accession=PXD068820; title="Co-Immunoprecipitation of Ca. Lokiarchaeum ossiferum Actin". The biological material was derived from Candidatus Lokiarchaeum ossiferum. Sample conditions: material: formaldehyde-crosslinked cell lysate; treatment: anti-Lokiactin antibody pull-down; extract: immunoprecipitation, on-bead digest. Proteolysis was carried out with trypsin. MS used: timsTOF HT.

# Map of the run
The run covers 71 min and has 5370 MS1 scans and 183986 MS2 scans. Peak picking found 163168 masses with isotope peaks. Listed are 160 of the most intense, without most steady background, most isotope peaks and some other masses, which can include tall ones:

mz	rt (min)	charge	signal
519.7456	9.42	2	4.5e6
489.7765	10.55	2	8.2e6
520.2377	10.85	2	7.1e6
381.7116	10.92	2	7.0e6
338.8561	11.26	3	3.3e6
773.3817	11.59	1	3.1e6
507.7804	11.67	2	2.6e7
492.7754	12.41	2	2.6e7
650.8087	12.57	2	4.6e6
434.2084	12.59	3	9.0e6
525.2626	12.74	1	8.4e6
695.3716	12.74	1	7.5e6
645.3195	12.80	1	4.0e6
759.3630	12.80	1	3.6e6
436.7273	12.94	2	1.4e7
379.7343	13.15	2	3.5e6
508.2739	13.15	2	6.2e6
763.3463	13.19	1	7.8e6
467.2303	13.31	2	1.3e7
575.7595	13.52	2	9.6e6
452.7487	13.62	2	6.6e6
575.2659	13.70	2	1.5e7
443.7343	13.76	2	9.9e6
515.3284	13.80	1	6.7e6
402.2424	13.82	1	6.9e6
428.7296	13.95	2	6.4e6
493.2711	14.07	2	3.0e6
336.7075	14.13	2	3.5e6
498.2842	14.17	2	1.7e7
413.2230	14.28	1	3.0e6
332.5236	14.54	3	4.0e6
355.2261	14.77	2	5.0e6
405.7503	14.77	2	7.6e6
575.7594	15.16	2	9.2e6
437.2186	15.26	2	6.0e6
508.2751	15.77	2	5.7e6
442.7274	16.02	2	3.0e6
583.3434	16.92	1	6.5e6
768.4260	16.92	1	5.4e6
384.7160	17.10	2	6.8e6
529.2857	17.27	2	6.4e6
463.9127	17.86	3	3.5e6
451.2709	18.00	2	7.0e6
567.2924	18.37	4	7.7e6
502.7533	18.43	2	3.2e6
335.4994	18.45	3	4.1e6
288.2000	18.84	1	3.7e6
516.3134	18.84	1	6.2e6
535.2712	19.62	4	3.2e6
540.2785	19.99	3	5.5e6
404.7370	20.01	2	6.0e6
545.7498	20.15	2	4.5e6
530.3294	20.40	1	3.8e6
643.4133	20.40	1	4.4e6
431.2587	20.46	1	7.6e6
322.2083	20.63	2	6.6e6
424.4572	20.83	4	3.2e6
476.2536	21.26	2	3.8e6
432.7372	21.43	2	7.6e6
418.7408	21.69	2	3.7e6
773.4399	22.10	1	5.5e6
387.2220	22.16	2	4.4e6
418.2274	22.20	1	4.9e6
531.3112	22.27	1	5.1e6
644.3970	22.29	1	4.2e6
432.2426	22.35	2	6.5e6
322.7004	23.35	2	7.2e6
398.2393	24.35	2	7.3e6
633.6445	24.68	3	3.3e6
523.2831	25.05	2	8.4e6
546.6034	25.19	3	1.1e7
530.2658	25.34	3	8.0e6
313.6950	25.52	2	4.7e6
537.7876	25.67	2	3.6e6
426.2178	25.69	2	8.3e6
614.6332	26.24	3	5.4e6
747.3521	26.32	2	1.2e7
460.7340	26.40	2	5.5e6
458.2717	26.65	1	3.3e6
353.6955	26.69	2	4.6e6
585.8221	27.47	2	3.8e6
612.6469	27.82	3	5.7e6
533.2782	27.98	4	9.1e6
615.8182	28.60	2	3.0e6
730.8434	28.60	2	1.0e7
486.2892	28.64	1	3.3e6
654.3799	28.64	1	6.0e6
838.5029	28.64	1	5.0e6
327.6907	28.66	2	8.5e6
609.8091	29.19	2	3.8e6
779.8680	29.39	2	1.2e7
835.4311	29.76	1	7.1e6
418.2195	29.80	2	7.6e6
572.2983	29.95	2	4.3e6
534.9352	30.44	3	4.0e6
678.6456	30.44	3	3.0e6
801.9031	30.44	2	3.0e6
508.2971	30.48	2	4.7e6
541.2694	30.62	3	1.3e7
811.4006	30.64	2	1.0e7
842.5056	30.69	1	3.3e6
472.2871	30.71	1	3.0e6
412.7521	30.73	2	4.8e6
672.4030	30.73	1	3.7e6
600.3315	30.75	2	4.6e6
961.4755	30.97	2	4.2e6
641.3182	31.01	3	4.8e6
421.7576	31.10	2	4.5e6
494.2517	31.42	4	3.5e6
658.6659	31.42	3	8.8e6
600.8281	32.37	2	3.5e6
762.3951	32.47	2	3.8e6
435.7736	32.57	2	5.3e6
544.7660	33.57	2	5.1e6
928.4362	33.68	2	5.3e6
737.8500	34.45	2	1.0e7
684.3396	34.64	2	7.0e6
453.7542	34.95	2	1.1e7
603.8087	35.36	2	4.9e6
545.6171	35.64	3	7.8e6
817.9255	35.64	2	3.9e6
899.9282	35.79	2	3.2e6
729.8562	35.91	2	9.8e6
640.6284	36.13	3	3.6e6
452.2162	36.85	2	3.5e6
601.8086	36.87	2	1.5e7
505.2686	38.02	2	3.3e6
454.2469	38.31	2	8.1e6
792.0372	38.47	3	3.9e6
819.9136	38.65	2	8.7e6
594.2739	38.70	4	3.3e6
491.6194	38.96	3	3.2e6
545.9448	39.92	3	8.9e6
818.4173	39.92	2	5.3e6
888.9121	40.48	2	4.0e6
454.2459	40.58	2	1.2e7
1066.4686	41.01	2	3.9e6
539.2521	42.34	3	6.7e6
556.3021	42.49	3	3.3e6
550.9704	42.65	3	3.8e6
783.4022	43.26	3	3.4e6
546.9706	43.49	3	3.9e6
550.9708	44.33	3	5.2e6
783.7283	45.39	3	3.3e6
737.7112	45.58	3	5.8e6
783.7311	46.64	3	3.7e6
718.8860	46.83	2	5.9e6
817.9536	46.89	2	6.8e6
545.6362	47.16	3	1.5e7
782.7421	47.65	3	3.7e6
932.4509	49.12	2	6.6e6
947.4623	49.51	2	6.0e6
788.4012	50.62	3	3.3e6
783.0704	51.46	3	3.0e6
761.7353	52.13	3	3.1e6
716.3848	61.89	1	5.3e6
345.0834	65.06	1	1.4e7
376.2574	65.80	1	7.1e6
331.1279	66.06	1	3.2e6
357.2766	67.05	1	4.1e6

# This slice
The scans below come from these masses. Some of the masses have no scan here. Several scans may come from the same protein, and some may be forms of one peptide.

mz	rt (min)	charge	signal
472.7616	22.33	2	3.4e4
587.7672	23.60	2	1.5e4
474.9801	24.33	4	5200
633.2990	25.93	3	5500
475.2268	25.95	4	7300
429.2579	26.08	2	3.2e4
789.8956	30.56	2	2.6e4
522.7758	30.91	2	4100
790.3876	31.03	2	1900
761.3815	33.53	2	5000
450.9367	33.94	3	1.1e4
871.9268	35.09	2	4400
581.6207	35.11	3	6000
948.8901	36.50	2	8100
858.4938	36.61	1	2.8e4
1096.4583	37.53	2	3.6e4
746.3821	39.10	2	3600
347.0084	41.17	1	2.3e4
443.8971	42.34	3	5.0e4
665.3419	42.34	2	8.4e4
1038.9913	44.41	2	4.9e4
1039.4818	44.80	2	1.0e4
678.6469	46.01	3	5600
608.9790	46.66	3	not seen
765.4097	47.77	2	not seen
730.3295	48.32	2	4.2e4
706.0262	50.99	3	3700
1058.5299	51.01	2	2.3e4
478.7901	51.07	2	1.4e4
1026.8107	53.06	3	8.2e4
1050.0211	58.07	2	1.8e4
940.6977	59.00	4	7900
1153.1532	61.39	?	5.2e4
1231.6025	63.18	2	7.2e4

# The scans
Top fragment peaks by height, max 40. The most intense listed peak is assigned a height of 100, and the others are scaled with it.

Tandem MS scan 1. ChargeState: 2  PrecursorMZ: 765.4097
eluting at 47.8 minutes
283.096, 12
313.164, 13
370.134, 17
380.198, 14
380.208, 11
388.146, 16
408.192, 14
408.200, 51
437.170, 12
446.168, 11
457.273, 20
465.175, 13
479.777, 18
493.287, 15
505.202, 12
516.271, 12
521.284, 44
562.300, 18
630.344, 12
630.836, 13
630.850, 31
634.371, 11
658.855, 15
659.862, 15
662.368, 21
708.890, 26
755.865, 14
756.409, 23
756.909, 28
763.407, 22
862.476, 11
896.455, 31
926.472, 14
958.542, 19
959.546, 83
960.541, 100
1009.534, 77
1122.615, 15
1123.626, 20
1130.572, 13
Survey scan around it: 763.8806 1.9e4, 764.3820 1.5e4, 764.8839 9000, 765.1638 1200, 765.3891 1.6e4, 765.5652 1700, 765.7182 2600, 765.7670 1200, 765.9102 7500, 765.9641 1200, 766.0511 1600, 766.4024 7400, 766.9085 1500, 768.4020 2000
Suggested sequence: GGVGHILEYFGPGVK
Probability correct: 0.99
Ion assignments:
mz,ion
1009.534,y9+
408.200,b5+
521.284,b6+
896.455,y8+
756.909,precursor-NH3++
756.409,precursor-H2O++
763.407,b8+
1123.626,y10+ M+1
457.273,y5+
493.287,a6+
1122.615,y10+
658.855,y12++
926.472,b9+
1130.572,b11+
630.344,y11++
634.371,b7+

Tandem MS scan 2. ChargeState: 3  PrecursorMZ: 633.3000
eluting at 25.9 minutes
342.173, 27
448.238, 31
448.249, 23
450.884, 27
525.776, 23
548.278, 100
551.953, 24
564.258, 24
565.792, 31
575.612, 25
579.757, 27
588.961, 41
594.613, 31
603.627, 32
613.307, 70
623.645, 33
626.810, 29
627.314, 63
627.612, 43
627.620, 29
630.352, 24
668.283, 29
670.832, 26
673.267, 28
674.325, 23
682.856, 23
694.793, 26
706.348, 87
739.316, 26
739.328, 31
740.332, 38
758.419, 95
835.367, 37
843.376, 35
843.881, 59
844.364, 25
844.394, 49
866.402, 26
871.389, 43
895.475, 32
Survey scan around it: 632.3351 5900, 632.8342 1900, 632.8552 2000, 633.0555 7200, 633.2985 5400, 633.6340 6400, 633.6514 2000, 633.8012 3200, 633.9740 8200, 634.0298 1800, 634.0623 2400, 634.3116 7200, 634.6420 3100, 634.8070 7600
Suggested sequence: C[Carbamidomethyl]SRPGN[Deamidated]GIC[Carbamidomethyl]HQVNLER
Probability correct: 0.80
Ion assignments:
mz,ion
758.419,y6+
613.307,y10++
843.376,b8+
895.475,y7+
448.238,y7++
627.620,precursor-NH3+++
673.267,b6+
670.832,y11++
630.352,y5+

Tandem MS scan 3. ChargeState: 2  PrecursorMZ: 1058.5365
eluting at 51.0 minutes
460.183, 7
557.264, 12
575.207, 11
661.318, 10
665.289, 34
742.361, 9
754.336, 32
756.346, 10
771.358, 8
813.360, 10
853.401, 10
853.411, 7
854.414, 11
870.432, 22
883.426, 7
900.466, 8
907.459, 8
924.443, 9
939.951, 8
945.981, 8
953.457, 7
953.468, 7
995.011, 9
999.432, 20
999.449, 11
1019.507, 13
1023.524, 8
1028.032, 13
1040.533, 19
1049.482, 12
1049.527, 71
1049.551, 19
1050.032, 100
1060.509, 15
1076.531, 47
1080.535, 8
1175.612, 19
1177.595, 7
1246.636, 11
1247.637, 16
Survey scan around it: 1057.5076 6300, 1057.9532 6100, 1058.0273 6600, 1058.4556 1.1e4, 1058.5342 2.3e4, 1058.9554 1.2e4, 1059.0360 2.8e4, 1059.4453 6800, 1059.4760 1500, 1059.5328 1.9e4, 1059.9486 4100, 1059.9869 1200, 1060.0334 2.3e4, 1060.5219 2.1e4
Suggested sequence: QPSQSTAAVAVGASTVNWWR
Probability correct: 0.90
Ion assignments:
mz,ion
1050.032,precursor-NH3++
1049.527,precursor-H2O++
1076.531,y9+
754.336,b8-NH3+
870.432,b9+
1175.612,y10+
1040.533,b11+
1247.637,y11+ M+1
1019.507,y8+
1246.636,y11+
661.318,y4+
853.401,b9-NH3+
924.443,b10-NH3+
945.981,y18++
771.358,b8+
1023.524,b11-NH3+
1080.535,b12-NH3+

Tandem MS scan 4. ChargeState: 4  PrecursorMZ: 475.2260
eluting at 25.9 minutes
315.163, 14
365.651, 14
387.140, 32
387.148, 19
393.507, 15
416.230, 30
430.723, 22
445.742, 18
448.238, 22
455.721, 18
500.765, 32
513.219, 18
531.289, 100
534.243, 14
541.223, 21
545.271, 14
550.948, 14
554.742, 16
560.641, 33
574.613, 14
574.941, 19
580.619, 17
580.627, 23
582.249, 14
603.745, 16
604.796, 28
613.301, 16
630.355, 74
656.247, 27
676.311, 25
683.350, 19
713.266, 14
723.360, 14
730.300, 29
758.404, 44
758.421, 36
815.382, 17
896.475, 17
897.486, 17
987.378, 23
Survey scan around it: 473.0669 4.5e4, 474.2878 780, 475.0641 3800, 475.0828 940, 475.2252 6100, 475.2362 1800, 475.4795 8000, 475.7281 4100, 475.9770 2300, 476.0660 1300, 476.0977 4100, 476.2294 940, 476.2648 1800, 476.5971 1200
Suggested sequence: C[Carbamidomethyl]SRPGN[Deamidated]GIC[Carbamidomethyl]HQVNLER
Probability correct: 0.80
Ion assignments:
mz,ion
531.289,y4+
630.355,y5+
758.421,y6+
730.300,b7+
604.796,y10-NH3++
656.247,b6-NH3+
448.238,y7++
541.223,b5-NH3+
387.148,b3-NH3+
613.301,y10++
713.266,b7-NH3+
365.651,b7++
550.948,y14+++

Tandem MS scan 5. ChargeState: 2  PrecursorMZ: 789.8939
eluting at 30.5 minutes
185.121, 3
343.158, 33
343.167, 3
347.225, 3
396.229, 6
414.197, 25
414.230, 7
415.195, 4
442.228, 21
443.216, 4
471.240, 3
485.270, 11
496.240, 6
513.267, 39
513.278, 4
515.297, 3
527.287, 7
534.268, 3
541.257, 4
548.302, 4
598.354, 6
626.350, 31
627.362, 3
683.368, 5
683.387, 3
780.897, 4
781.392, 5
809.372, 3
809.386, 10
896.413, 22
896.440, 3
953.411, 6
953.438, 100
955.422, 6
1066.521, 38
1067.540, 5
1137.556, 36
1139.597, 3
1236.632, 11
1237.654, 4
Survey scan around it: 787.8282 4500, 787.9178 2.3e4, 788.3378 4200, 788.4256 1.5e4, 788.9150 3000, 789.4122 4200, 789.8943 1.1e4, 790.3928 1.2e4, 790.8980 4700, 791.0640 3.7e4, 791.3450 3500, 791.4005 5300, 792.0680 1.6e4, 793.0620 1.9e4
Suggested sequence: VDQVAIGSC[Carbamidomethyl]TNSSLK
Probability correct: 0.99
Ion assignments:
mz,ion
953.438,y9+
513.267,b5+
1066.521,y10+
1137.556,y11+
343.158,b3+
626.350,b6+
414.197,int. DQVA
896.413,y8+
442.228,b4+
1236.632,y12+
485.270,a5+
809.386,y7+
598.354,a6+
496.240,b5-NH3+
781.392,precursor-NH3++
683.368,b7+
780.897,precursor-H2O++
548.302,y5+
347.225,y3+

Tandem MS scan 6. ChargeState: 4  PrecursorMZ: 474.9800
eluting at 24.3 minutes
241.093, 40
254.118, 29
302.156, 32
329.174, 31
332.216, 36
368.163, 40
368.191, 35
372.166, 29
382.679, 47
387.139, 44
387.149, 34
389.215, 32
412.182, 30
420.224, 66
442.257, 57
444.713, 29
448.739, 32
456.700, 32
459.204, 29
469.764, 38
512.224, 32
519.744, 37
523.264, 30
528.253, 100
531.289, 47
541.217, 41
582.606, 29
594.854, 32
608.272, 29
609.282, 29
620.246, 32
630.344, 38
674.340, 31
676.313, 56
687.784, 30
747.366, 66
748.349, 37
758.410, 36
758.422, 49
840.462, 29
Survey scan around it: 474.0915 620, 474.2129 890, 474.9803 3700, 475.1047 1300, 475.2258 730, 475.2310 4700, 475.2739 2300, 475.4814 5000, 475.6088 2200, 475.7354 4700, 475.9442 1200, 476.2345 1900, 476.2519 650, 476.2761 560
Suggested sequence: C[Carbamidomethyl]SRPGNGIC[Carbamidomethyl]HQVNLER
Probability correct: 0.90
Ion assignments:
mz,ion
528.253,y8++
747.366,y13++
531.289,y4+
541.217,b5-NH3+
519.744,y8-NH3++
758.410,y6+
387.149,b3-NH3+

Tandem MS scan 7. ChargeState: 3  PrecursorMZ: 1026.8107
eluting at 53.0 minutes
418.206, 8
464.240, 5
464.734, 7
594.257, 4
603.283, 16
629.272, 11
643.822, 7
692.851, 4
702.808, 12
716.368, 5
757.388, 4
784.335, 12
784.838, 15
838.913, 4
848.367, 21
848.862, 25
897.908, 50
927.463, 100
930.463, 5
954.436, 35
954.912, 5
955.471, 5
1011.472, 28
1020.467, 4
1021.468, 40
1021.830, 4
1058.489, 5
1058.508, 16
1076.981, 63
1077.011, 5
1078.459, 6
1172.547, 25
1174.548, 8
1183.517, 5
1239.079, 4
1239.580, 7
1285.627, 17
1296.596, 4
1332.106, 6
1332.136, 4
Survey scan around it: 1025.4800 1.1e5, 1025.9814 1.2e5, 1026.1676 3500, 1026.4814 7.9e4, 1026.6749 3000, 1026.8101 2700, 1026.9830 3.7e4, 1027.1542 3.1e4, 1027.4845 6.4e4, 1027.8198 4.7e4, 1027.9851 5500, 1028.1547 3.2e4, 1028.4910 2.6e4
Suggested sequence: no confident match

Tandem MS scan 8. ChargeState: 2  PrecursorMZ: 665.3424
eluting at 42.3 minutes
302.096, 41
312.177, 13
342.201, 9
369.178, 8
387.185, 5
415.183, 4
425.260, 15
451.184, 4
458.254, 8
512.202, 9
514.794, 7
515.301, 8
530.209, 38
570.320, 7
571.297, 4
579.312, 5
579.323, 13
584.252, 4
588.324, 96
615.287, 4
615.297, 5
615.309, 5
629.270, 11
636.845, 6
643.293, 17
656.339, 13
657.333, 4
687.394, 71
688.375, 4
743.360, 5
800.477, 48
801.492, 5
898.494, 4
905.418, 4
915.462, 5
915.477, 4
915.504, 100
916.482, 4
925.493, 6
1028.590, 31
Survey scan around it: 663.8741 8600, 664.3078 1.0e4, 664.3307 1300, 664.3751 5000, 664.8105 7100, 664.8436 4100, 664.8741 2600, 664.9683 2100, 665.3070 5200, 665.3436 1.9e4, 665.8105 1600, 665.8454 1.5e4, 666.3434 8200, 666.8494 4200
Suggested sequence: GDEIDLVYLHR
Probability correct: 0.99
Ion assignments:
mz,ion
915.504,y7+
588.324,y4+
687.394,y5+
800.477,y6+
302.096,b3+
530.209,b5+
1028.590,y8+
643.293,b6+
425.260,y3+
579.323,y9++
312.177,y2+
656.339,precursor-H2O++
342.201,int. IDL
512.202,b5-H2O+
458.254,y7++
570.320,y9-H2O++
514.794,y8++
387.185,a4+
615.297,a6+
905.418,b8+
415.183,b4+
571.297,y4-NH3+

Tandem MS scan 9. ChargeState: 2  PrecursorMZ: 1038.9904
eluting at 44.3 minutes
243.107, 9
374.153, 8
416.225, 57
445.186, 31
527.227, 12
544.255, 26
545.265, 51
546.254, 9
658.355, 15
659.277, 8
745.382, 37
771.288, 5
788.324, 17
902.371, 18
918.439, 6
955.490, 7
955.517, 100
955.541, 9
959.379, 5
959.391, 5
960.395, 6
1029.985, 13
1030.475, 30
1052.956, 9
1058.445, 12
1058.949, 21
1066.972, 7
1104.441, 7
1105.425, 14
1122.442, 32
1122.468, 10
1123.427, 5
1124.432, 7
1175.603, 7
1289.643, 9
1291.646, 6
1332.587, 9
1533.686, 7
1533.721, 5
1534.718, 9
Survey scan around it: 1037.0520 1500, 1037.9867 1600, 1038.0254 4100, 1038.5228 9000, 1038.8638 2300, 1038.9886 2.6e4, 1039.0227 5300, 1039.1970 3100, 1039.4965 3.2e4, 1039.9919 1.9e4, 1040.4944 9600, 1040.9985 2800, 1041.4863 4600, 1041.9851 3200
Suggested sequence: NQMAVDENGYPLSLEPSGR
Probability correct: 0.99
Ion assignments:
mz,ion
955.517,y9+
416.225,y4+
545.265,y5+
745.382,y7+
1122.442,b10+
445.186,b4+
1030.475,precursor-NH3++
544.255,b5+
902.371,b8+
788.324,b7+
658.355,y6+
1105.425,b10-NH3+
1029.985,precursor-H2O++
527.227,b5-NH3+
1332.587,b12+
243.107,b2+
1534.718,y14+ M+1
1289.643,y12+
659.277,b6+
374.153,b3+
1175.603,y11+
1104.441,b10-H2O+
960.395,b9+ M+1
1533.721,y14+
959.391,b9+
771.288,b7-NH3+

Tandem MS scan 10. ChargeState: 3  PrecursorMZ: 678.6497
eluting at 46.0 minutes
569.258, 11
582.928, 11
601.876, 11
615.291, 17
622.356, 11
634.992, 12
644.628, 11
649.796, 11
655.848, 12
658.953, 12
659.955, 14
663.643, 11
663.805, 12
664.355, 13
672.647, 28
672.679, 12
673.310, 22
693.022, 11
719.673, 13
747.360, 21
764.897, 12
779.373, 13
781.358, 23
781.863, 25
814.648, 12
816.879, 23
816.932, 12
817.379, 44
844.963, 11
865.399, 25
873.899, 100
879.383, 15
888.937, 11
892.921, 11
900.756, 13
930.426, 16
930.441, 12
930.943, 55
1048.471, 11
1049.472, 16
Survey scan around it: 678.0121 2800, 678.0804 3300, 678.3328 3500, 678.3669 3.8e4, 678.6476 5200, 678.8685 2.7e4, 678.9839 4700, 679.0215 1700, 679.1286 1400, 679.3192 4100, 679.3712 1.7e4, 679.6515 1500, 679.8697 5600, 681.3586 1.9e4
Suggested sequence: SSINAFHTQWDGEEWVK
Probability correct: 0.90
Ion assignments:
mz,ion
873.899,y14++
817.379,y13++ M+1
672.647,precursor-H2O+++
781.863,y12++ M+1
781.358,y12++
816.879,y13++
930.441,y15++
1048.471,y8+

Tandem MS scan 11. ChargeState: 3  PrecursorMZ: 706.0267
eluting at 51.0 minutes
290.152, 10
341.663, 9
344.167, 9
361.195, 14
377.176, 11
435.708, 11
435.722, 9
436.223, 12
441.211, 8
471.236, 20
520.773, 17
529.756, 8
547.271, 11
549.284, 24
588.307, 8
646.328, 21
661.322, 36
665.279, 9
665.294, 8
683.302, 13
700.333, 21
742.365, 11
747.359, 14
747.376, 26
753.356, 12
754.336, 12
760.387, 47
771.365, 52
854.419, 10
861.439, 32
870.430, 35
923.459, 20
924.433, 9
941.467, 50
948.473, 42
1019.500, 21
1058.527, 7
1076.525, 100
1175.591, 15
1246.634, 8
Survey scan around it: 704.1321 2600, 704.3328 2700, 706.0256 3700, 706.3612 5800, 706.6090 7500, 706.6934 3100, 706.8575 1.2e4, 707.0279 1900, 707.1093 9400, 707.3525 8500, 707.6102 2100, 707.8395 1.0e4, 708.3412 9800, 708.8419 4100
Same neutral mass as scan 3, at another charge and at about the same time. Shared peaks include scan 3's b8+, b9+, y4+, y8+, y9+, y10+ and y11+.
Suggested sequence: QPSQSTAAVAVGASTVNWWR
Probability correct: 0.99
Ion assignments:
mz,ion
1076.525,y9+
771.365,b8+
941.467,b10+
760.387,y5+
948.473,y7+
661.322,y4+
870.430,b9+
861.439,y6+
700.333,b7+
1019.500,y8+
923.459,b10-H2O+
1175.591,y10+
361.195,y2+
683.302,b7-NH3+
754.336,b8-NH3+
753.356,b8-H2O+
547.271,y3+
924.433,b10-NH3+
344.167,y2-NH3+
441.211,b4+
529.756,y9-H2O++
1246.634,y11+
588.307,y10++
1058.527,y9-H2O+

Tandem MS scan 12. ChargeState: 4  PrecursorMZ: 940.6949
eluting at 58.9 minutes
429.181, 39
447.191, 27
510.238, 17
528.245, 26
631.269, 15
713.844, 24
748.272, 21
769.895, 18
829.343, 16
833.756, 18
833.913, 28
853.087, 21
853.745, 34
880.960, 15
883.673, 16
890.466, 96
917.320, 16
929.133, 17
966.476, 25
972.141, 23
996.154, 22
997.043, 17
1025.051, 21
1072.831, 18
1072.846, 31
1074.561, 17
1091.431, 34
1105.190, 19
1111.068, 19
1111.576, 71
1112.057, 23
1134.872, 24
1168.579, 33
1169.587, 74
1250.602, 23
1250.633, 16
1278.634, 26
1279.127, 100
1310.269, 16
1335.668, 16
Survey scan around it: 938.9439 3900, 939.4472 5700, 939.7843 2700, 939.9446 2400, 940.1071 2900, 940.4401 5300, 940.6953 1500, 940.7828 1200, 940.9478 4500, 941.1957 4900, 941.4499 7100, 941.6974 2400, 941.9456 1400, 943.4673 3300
Suggested sequence: EVMSVDDAEDLGYDGDGIVIQIHDTGVDFGHTALR
Probability correct: 0.90
Ion assignments:
mz,ion
890.466,y16++
429.181,b4-H2O+
1091.431,b10+
1168.579,y22++
833.913,y15++
447.191,b4+
528.245,b5-H2O+
1278.634,y24++
1025.051,y19++
1111.068,y21++
1105.190,y31+++
833.756,y23+++
769.895,y14++
829.343,b8-H2O+

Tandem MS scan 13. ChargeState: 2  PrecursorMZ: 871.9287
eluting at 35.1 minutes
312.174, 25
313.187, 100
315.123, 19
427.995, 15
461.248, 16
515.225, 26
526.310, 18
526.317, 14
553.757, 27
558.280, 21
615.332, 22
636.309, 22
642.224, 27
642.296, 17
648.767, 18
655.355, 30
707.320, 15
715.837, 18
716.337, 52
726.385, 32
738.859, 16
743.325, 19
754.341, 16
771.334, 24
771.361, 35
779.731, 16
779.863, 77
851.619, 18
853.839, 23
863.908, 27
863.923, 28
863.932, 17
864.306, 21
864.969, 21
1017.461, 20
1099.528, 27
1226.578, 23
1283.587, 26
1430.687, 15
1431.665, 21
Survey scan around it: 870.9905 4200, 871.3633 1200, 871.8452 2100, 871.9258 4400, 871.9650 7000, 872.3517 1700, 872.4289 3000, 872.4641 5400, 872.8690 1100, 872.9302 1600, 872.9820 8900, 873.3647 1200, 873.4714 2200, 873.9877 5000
Suggested sequence: AIQFGGAENEAETLHR
Probability correct: 0.99
Ion assignments:
mz,ion
313.187,b3+
779.863,y14++
771.361,y14-NH3++
726.385,y6+
655.355,y5+
1283.587,y12+
312.174,y2+
1226.578,y11+
1431.665,b14+
1017.461,b10+
526.310,y4+
715.837,y13++
642.296,y12++
707.320,y13-NH3++
1430.687,y13+

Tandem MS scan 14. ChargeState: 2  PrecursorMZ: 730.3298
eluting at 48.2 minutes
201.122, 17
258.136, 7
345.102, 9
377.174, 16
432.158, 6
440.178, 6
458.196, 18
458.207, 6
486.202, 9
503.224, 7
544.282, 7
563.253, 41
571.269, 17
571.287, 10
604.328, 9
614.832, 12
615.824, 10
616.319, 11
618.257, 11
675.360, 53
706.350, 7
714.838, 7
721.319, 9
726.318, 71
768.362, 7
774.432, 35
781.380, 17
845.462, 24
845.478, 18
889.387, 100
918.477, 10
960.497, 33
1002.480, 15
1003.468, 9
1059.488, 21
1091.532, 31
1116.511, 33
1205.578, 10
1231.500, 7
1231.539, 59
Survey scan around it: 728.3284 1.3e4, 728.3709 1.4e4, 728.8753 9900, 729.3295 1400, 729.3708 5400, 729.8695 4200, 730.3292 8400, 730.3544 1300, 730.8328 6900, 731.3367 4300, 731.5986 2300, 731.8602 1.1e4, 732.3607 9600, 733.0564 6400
Suggested sequence: DIDGGLYYWDSR
Probability correct: 0.99
Ion assignments:
mz,ion
889.387,y6+
726.318,y5+
1231.539,y10+
563.253,y4+
1116.511,y9+
1059.488,y8+
458.196,b5+
201.122,a2+
571.269,b6+
377.174,y3+
1002.480,y7+
721.319,precursor-H2O++
440.178,b5-H2O+

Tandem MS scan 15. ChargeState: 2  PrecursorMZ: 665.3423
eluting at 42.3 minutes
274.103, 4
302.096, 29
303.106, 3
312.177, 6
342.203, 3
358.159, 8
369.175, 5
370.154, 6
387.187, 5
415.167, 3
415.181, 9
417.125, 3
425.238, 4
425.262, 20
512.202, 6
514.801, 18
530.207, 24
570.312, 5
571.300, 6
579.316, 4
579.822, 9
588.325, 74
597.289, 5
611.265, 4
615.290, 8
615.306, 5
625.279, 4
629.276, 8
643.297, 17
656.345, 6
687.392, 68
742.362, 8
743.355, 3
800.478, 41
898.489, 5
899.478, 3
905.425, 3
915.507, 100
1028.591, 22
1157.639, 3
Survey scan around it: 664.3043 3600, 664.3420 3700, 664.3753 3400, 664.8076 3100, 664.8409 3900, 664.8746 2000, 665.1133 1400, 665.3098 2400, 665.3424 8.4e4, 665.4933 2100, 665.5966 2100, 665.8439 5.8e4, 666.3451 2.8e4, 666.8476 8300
The same precursor as scan 8 and at about the same time. Shared peaks include scan 8's y3+, y4+, y5+, y6+, y7+, y8+, y8++ and y9++.
Suggested sequence: GDEIDLVYLHR
Probability correct: 0.99
Ion assignments:
mz,ion
915.507,y7+
588.325,y4+
687.392,y5+
800.478,y6+
302.096,b3+
530.207,b5+
1028.591,y8+
425.262,y3+
514.801,y8++
643.297,b6+
415.181,b4+
742.362,b7+
358.159,int. DEI
656.345,precursor-H2O++
571.300,y4-NH3+
512.202,b5-H2O+
312.177,y2+
387.187,a4+
570.312,y9-H2O++
898.489,y7-NH3+
625.279,b6-H2O+
274.103,a3+
579.316,y9++
342.203,int. IDL
1157.639,y9+
905.425,b8+

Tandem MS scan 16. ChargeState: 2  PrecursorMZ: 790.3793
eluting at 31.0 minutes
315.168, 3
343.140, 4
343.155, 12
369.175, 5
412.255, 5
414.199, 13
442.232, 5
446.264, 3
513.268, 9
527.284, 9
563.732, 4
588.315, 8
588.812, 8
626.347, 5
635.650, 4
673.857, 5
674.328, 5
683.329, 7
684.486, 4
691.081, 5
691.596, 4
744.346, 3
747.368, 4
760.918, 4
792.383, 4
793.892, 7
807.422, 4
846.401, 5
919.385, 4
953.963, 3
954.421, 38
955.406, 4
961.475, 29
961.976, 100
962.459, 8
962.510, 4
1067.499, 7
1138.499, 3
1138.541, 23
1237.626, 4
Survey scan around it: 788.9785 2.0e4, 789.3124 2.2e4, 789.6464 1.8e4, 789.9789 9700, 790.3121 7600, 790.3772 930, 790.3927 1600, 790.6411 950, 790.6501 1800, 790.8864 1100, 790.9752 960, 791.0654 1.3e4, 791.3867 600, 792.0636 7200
Against scan 5, this peptide measures about 0.97 Da heavier. Recurring here: scan 5's b3+, b4+, b5+ and b6+. Shifted by that mass: that scan's y9+ to 954.421, y10+ to 1067.499, y11+ to 1138.541, y12+ to 1237.626.
Suggested sequence: VDQVAIGSC[Carbamidomethyl]TN[Deamidated]SSLK
Probability correct: 0.65
Ion assignments:
mz,ion
954.421,y9+
1138.541,y11+
414.199,int. DQVA
343.155,b3+
513.268,b5+
1067.499,y10+
683.329,y13++
626.347,b6+
412.255,int. QVAI
442.232,b4+
674.328,y13-H2O++
1237.626,y12+
315.168,a3+

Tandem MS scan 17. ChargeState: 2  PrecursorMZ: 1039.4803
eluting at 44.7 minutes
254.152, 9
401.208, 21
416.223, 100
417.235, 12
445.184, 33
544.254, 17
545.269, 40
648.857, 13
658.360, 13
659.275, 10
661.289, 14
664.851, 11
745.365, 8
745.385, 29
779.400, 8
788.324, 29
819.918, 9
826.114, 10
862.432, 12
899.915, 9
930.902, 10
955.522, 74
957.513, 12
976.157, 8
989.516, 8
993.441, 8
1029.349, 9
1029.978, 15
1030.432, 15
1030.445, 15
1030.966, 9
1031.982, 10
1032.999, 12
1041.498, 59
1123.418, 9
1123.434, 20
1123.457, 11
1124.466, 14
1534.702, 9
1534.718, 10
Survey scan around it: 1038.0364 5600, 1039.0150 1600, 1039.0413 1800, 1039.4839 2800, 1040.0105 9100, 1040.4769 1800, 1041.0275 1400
Against scan 9, this peptide measures about 0.98 Da heavier. Shared peaks include that scan's b5+, b6+, b7+, y4+, y5+, y6+, y7+ and y9+. Shifted by that mass: that scan's b10+ to 1123.434, y14+ to 1534.702.
Suggested sequence: NQMAVDEN[Deamidated]GYPLSLEPSGR
Probability correct: 0.90
Ion assignments:
mz,ion
416.223,y4+
955.522,y9+
545.269,y5+
445.184,b4+
788.324,b7+
745.385,y7+
1123.434,b10+
544.254,b5+
658.360,y6+
659.275,b6+
1030.966,precursor-NH3++
1534.702,y14+

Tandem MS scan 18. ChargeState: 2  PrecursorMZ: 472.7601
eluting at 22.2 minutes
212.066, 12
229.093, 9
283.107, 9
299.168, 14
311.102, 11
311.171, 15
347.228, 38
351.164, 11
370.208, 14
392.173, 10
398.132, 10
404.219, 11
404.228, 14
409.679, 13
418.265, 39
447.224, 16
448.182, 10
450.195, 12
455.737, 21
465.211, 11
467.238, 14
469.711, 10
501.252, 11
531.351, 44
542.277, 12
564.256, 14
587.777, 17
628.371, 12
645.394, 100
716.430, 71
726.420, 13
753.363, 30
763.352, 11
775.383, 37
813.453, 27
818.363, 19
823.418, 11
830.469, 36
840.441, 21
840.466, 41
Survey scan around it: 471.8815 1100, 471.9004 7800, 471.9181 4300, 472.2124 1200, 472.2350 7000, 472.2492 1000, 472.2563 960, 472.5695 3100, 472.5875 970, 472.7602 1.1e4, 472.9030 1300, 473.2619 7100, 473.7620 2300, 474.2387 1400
Suggested sequence: NNANLALSK
Probability correct: 0.99
Ion assignments:
mz,ion
645.394,y6+
716.430,y7+
531.351,y5+
418.265,y4+
347.228,y3+
830.469,y8+
813.453,y8-NH3+
370.208,int. ANLA
212.066,b2-NH3+
628.371,y6-NH3+
283.107,b3-NH3+
229.093,b2+

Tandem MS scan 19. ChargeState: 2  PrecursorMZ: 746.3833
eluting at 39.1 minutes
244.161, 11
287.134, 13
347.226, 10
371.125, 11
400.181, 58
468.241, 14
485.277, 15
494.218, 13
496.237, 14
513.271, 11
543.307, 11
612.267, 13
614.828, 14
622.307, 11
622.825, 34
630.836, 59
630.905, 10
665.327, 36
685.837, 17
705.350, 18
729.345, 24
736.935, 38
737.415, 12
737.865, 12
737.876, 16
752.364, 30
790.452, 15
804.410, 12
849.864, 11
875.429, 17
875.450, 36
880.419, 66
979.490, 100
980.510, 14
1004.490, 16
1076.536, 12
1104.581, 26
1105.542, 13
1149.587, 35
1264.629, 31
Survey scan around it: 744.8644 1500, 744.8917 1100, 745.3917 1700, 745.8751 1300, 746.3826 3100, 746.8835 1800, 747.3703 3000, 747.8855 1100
Suggested sequence: NLDGIVQSSAC[Carbamidomethyl]SIK
Probability correct: 0.99
Ion assignments:
mz,ion
979.490,y9+
880.419,y8+
400.181,b4+
665.327,y6+
1149.587,y11+
1264.629,y12+
752.364,y7+
496.237,b5-NH3+
737.865,precursor-NH3++
513.271,b5+
347.226,y3+
Further peaks fit a co-eluting peptide: GETTTEAVDAATAEK (2+, m/z 747.35): y8+ 804.410, y9+ 875.450, y10+ 1004.490, y11+ 1105.542

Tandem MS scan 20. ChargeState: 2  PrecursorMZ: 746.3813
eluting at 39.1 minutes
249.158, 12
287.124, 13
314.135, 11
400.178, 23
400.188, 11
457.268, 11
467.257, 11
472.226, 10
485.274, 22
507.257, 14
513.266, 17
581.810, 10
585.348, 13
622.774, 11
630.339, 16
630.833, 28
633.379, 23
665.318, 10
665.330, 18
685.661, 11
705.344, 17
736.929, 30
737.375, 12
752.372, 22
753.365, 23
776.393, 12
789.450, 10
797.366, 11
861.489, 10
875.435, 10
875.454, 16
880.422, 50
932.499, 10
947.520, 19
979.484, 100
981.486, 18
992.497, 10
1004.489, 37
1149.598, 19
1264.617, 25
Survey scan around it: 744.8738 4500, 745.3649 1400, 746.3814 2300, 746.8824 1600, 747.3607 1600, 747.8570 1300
Same precursor as scan 19 and at about the same time. Recurring here: scan 19's b4+, b5+, y6+, y7+, y8+, y9+, y11+ and y12+.
Suggested sequence: NLDGIVQSSAC[Carbamidomethyl]SIK
Probability correct: 0.99
Ion assignments:
mz,ion
979.484,y9+
880.422,y8+
1264.617,y12+
400.178,b4+
752.372,y7+
485.274,a5+
1149.598,y11+
665.330,y6+
513.266,b5+
507.257,y4+
737.375,precursor-H2O++

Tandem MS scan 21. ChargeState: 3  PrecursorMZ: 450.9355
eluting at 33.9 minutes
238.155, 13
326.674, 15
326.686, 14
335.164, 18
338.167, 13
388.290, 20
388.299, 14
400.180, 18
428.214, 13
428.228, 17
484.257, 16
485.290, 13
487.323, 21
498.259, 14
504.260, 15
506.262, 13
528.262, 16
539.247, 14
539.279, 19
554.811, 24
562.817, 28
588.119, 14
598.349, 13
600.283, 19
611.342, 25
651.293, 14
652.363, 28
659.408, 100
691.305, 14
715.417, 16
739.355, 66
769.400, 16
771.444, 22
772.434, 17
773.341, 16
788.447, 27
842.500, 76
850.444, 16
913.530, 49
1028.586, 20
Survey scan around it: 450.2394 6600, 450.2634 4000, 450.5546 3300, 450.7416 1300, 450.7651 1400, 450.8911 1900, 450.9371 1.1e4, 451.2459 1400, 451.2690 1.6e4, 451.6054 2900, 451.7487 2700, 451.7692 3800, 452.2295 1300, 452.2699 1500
Suggested sequence: LLPNAPVEEIKK
Probability correct: 0.90
Ion assignments:
mz,ion
842.500,y7+
913.530,y8+
562.817,y10++
388.290,y3+

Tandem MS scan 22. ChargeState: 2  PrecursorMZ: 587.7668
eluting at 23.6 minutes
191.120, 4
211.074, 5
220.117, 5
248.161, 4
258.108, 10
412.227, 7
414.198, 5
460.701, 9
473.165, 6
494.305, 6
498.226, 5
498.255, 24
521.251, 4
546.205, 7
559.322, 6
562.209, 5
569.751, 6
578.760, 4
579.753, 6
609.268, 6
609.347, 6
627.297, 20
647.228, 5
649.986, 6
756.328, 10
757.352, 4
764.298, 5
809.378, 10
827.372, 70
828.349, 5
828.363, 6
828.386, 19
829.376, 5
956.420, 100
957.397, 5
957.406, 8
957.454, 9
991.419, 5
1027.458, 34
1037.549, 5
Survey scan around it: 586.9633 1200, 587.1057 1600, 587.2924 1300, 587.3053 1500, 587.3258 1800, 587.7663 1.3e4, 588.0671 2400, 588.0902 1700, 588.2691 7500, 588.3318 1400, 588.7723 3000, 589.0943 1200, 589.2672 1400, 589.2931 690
Suggested sequence: FAEAEESYTK
Probability correct: 0.99
Ion assignments:
mz,ion
956.420,y8+
827.372,y7+
1027.458,y9+
498.255,y4+
627.297,y5+
414.198,y7++
248.161,y2+
191.120,a2+
578.760,precursor-H2O++

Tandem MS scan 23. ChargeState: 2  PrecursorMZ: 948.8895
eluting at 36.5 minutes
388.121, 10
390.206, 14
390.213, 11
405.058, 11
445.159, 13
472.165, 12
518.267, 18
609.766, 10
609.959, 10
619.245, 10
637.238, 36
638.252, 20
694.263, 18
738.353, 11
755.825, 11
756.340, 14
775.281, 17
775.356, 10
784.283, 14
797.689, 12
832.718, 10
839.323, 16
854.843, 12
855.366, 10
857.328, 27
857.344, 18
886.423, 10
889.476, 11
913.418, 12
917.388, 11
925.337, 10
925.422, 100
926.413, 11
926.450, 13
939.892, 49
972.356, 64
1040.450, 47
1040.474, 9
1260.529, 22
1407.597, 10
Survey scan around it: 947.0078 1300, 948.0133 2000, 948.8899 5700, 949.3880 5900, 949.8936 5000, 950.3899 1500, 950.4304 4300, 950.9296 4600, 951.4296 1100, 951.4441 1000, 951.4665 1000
Suggested sequence: STADDFGYDPYM[Oxidation]QGTGR
Probability correct: 0.99
Ion assignments:
mz,ion
925.422,y8+
972.356,b9+
939.892,precursor-H2O++
1040.450,y9+
637.238,b6+
857.328,b8+
1260.529,y11+
518.267,y5+
694.263,b7+
839.323,b8-H2O+
390.206,y4+
854.843,y15++
472.165,b5-H2O+
1407.597,y12+
619.245,b6-H2O+

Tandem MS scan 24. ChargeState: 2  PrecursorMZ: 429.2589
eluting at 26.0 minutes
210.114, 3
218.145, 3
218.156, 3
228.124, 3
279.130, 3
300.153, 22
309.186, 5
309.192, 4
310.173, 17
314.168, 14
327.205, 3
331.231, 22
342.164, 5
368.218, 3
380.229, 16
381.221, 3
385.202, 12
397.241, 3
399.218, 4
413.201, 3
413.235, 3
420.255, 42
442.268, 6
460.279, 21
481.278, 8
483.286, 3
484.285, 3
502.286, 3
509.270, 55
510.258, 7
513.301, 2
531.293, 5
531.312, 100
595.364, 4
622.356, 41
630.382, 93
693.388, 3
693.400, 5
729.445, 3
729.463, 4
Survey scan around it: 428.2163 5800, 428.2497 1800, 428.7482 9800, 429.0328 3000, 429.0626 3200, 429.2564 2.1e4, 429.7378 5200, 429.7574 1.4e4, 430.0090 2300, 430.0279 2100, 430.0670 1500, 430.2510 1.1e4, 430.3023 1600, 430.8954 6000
Suggested sequence: QVVAELAK
Probability correct: 0.99
Ion assignments:
mz,ion
531.312,y5+
630.382,y6+
509.270,b5-H2O+
420.255,precursor-H2O++
622.356,b6-H2O+
331.231,y3+
300.153,int. VAE
460.279,y4+
310.173,b3-NH3+
380.229,b4-H2O+
314.168,int. AEL
510.258,b5-NH3+
442.268,y4-H2O+
309.192,b3-H2O+
729.445,y7+
327.205,b3+
693.388,b7-H2O+
513.301,y5-H2O+

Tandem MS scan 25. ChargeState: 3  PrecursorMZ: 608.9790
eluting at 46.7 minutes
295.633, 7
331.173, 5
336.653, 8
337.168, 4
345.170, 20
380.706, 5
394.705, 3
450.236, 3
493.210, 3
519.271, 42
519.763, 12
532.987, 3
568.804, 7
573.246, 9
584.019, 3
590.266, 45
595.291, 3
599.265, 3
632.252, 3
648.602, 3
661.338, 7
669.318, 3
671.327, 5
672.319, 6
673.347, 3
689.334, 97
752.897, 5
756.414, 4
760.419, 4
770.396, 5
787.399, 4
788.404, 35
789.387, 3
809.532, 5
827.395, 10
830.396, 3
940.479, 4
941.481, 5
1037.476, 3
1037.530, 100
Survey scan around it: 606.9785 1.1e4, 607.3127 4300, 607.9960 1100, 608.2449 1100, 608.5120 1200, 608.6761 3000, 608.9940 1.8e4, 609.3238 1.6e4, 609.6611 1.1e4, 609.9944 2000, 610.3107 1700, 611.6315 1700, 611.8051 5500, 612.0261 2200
Suggested sequence: PHSPGNVVPLSELYGMK
Probability correct: 0.90
Ion assignments:
mz,ion
1037.530,y9+
689.334,b7+
590.266,b6+
519.271,y9++
788.404,b8+
345.170,b7++
827.395,y7+
295.633,b6++
661.338,a7+
568.804,y10++
671.327,b7-H2O+
770.396,b8-H2O+
941.481,y8+ M+1
787.399,y15-NH3++
940.479,y8+
394.705,b8++

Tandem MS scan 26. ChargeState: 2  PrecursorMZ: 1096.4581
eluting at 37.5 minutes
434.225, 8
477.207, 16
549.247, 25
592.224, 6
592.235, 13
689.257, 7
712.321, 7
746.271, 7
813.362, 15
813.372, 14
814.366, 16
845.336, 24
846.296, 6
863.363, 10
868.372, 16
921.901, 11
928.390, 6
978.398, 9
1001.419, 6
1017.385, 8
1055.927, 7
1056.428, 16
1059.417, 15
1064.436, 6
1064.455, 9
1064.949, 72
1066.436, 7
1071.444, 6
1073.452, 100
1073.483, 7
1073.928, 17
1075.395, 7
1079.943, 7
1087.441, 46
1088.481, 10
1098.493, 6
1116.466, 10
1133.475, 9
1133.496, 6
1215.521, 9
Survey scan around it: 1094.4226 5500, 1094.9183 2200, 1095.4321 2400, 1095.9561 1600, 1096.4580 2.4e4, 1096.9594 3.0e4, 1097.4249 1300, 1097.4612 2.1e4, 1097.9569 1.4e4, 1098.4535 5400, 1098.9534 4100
Suggested sequence: QYANDNGVDSEWTYDDATK
Probability correct: 0.40
Ion assignments:
mz,ion
1087.441,precursor-H2O++
549.247,y5+
845.336,b8-NH3+
477.207,b4+
813.362,y7+
592.235,b5+
1215.521,y10+
434.225,y4+
746.271,b7-NH3+
689.257,b6-NH3+
712.321,y6+
1064.436,b10+

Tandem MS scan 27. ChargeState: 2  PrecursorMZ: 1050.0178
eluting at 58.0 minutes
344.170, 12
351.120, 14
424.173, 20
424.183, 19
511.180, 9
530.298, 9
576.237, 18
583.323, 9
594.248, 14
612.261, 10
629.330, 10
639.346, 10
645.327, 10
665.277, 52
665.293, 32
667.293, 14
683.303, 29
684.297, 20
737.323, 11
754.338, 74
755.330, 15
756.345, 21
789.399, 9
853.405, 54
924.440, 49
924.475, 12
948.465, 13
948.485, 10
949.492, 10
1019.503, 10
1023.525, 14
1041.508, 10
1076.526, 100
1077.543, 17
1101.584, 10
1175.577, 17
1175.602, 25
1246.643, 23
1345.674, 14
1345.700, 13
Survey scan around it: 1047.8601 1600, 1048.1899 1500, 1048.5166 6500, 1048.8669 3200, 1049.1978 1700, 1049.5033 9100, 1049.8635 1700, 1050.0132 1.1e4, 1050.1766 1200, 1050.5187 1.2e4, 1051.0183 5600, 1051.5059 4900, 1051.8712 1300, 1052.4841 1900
Relative to scan 11, the neutral mass is about 17.04 Da lighter. Shared peaks include that scan's y7+, y8+, y9+, y10+ and y11+. Shifted by that mass: that scan's b4+ to 424.183, b7+ to 683.303, b8+ to 754.338, b9+ to 853.405, b10+ to 924.440.
Suggested sequence: [Gln->pyro-Glu]-QPSQSTAAVAVGASTVNWWR
Probability correct: 0.90
Ion assignments:
mz,ion
1076.526,y9+
754.338,b8+
853.405,b9+
924.440,b10+
665.293,b7-H2O+
683.303,b7+
1175.602,y10+
1246.643,y11+
424.183,b4+
1023.525,b11+
594.248,b6-H2O+
948.465,y7+
1345.700,y12+
344.170,y2-NH3+
1019.503,y8+
612.261,b6+
1041.508,precursor-NH3++

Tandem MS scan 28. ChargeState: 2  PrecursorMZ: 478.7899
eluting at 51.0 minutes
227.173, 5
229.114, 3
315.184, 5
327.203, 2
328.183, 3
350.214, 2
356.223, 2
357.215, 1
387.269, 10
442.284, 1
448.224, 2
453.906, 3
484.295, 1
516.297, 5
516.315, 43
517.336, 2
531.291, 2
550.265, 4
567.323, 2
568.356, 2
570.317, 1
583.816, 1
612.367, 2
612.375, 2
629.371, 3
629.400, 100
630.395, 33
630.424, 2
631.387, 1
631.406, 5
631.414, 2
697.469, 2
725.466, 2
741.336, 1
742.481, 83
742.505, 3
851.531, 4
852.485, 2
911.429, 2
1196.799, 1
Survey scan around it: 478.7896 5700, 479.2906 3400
Suggested sequence: DVILEVLR
Probability correct: 0.98
Ion assignments:
mz,ion
629.400,y5+
742.481,y6+
516.315,y4+
387.269,y3+
227.173,int. IL
328.183,b3+
725.466,y6-NH3+
612.375,y5-NH3+
570.317,b5+

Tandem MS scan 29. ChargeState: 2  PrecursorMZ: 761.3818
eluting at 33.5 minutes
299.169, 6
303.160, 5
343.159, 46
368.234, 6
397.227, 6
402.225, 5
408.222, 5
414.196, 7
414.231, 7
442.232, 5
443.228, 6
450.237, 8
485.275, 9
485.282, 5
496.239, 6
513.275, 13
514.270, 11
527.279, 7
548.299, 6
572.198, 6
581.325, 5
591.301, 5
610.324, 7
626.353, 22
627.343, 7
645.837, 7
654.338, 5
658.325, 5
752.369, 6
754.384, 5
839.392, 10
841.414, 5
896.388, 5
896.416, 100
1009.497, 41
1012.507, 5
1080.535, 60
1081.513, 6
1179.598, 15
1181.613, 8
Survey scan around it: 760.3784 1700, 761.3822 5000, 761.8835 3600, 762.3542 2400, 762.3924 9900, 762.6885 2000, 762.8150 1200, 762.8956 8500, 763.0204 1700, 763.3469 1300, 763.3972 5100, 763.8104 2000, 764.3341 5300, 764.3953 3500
Compared with scan 5, this peptide measures about 57.02 Da lighter. The peaks in common include scan 5's b3+, b4+, b5+, b6+ and y5+. Shifted by that mass: that scan's y7+ to 752.369, y8+ to 839.392, y9+ to 896.416, y10+ to 1009.497, y11+ to 1080.535.
Suggested sequence: VDQVAIGSCTNSSLK
Probability correct: 0.99
Ion assignments:
mz,ion
896.416,y9+
1080.535,y11+
343.159,b3+
1009.497,y10+
626.353,b6+
1179.598,y12+
513.275,b5+
839.392,y8+
485.275,a5+
414.196,int. DQVA
752.369,y7+
496.239,b5-NH3+
548.299,y5+
442.232,b4+
654.338,y13++

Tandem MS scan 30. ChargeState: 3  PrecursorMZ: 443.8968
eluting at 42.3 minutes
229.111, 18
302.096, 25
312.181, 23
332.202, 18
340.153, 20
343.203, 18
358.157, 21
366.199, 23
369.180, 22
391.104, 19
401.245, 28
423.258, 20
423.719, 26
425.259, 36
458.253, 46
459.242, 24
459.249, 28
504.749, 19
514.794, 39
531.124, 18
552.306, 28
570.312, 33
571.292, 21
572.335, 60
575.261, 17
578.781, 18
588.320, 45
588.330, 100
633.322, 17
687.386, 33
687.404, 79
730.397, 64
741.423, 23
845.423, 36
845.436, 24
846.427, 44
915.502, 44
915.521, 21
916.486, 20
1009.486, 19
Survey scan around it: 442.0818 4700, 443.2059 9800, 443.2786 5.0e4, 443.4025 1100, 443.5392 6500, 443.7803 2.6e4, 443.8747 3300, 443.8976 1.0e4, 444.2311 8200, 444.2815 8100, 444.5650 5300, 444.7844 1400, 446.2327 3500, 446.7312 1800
Same neutral mass as scan 15, at another charge and at about the same time. Shared peaks include that scan's b3+, y2+, y3+, y4+, y5+, y7+ and y8++.
Suggested sequence: GDEIDLVYLHR
Probability correct: 0.99
Ion assignments:
mz,ion
588.330,y4+
458.253,y7++
915.502,y7+
514.794,y8++
425.259,y3+
570.312,y9-H2O++
687.386,y5+
302.096,b3+
312.181,y2+
358.157,int. DEI
571.292,y4-NH3+

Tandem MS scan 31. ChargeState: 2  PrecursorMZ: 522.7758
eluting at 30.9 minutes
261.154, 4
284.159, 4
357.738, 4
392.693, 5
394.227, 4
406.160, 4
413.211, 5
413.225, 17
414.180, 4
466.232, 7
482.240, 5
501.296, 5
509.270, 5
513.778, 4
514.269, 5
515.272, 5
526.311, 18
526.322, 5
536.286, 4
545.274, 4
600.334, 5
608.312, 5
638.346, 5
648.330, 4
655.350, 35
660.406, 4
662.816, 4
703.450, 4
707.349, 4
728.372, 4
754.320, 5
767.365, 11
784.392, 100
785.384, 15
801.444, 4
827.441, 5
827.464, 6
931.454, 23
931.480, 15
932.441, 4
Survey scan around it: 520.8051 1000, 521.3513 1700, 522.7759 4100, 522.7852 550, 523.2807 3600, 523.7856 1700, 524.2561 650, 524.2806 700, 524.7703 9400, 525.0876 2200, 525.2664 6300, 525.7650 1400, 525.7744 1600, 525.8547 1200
Suggested sequence: LFEELHTR
Probability correct: 0.99
Ion assignments:
mz,ion
784.392,y6+
655.350,y5+
931.454,y7+
526.311,y4+
413.225,y3+
767.365,y6-NH3+
466.232,y7++
514.269,precursor-NH3++
513.778,precursor-H2O++
406.160,int. FEE

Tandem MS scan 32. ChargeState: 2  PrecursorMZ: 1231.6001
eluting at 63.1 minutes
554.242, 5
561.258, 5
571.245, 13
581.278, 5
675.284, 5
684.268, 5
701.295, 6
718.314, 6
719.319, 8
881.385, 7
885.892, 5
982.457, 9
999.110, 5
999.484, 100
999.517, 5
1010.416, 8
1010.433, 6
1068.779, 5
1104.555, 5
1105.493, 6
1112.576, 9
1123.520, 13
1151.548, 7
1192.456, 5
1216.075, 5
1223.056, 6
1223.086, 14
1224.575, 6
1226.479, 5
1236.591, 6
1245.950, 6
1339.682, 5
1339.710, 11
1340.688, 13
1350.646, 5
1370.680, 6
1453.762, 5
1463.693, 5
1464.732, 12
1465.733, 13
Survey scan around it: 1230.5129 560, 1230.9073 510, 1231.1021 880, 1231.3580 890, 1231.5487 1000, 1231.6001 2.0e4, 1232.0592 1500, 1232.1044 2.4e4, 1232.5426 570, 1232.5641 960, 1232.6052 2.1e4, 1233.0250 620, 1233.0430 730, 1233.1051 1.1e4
Suggested sequence: unassigned

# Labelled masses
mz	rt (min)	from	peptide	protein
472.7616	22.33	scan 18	NNANLALSK	Peptidase S8/S53 domain-containing protein (A0ABY6HNV3)
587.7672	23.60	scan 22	FAEAEESYTK	Cell division coordinator CpoB (A0ABY6HY65)
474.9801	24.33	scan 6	C[Carbamidomethyl]SRPGNGIC[Carbamidomethyl]HQVNLER	3-isopropylmalate dehydratase large subunit (A0ABY6HMI2)
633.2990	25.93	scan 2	C[Carbamidomethyl]SRPGN[Deamidated]GIC[Carbamidomethyl]HQVNLER (uncertain)	3-isopropylmalate dehydratase large subunit (A0ABY6HMI2), if the peptide is right
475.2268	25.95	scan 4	C[Carbamidomethyl]SRPGN[Deamidated]GIC[Carbamidomethyl]HQVNLER (uncertain)	3-isopropylmalate dehydratase large subunit (A0ABY6HMI2), if the peptide is right
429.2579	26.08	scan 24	QVVAELAK	3-isopropylmalate dehydratase large subunit (A0ABY6HMI2)
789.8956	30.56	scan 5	VDQVAIGSC[Carbamidomethyl]TNSSLK	3-isopropylmalate dehydratase large subunit (A0ABY6HMI2)
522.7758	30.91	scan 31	LFEELHTR	Metallohydrolase (A0ABY6HR24)
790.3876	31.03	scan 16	VDQVAIGSC[Carbamidomethyl]TN[Deamidated]SSLK (uncertain)	3-isopropylmalate dehydratase large subunit (A0ABY6HMI2), if the peptide is right
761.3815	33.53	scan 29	VDQVAIGSCTNSSLK	3-isopropylmalate dehydratase large subunit (A0ABY6HMI2)
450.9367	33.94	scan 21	LLPNAPVEEIKK	Metallohydrolase (A0ABY6HR24)
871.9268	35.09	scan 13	AIQFGGAENEAETLHR	Cell division coordinator CpoB (A0ABY6HY65)
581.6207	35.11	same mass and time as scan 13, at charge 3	AIQFGGAENEAETLHR	Cell division coordinator CpoB (A0ABY6HY65)
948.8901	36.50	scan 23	STADDFGYDPYM[Oxidation]QGTGR	Peptidase S8/S53 domain-containing protein (A0ABY6HNV3)
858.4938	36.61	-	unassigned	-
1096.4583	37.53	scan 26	QYANDNGVDSEWTYDDATK (only a guess)	-
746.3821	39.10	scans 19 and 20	NLDGIVQSSAC[Carbamidomethyl]SIK	IFT52 GIFT domain-containing protein (A0ABY6HVC1)
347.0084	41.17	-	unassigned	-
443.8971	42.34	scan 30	GDEIDLVYLHR	Peptidase S8/S53 domain-containing protein (A0ABY6HNV3)
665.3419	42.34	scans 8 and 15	GDEIDLVYLHR	Peptidase S8/S53 domain-containing protein (A0ABY6HNV3)
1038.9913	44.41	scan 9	NQMAVDENGYPLSLEPSGR	Peptidase S8/S53 domain-containing protein (A0ABY6HNV3)
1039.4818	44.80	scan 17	NQMAVDEN[Deamidated]GYPLSLEPSGR	Peptidase S8/S53 domain-containing protein (A0ABY6HNV3)
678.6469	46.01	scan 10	SSINAFHTQWDGEEWVK	IFT52 GIFT domain-containing protein (A0ABY6HVC1)
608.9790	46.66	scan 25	PHSPGNVVPLSELYGMK	3-isopropylmalate dehydratase large subunit (A0ABY6HMI2)
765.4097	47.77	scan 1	GGVGHILEYFGPGVK	3-isopropylmalate dehydratase large subunit (A0ABY6HMI2)
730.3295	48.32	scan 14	DIDGGLYYWDSR	Peptidase S8/S53 domain-containing protein (A0ABY6HNV3)
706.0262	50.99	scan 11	QPSQSTAAVAVGASTVNWWR	Peptidase S8/S53 domain-containing protein (A0ABY6HNV3)
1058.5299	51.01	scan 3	QPSQSTAAVAVGASTVNWWR	Peptidase S8/S53 domain-containing protein (A0ABY6HNV3)
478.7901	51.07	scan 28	DVILEVLR	3-isopropylmalate dehydratase large subunit (A0ABY6HMI2)
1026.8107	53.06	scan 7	unassigned	-
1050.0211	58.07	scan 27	[Gln->pyro-Glu]-QPSQSTAAVAVGASTVNWWR	Peptidase S8/S53 domain-containing protein (A0ABY6HNV3)
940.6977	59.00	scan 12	EVMSVDDAEDLGYDGDGIVIQIHDTGVDFGHTALR	Peptidase S8/S53 domain-containing protein (A0ABY6HNV3)
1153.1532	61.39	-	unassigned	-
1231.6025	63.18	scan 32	unassigned	-

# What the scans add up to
- Scans 1, 5, 6, 24, 25, 28 and 29: 6 peptides of 3-isopropylmalate dehydratase large subunit (NEF87_000074, A0ABY6HMI2). These scans cover residues 123-138, 204-211, 217-231, 303-334 and 362-369 of its 675 residues. Scans 2, 4 and 16 may belong here too.
- Scans 3, 8, 9, 11, 12, 14, 15, 17, 18, 23, 27 and 30: 7 peptides of Peptidase S8/S53 domain-containing protein (NEF87_001474, A0ABY6HNV3). These scans cover residues 191-244, 403-411, 608-627, 726-742, 792-803 and 1647-1657 of its 1712 residues.
- Scans 10, 19 and 20: 2 peptides of IFT52 GIFT domain-containing protein (NEF87_003756, A0ABY6HVC1). These scans cover residues 128-141 and 160-176 of its 510 residues.
- Scans 13 and 22: 2 peptides of Cell division coordinator CpoB (NEF87_003542, A0ABY6HY65). These scans cover residues 54-63 and 132-147 of its 224 residues.
- Scans 21 and 31: 2 peptides of Metallohydrolase (NEF87_002243, A0ABY6HR24). These scans cover residues 242-249 and 291-302 of its 411 residues.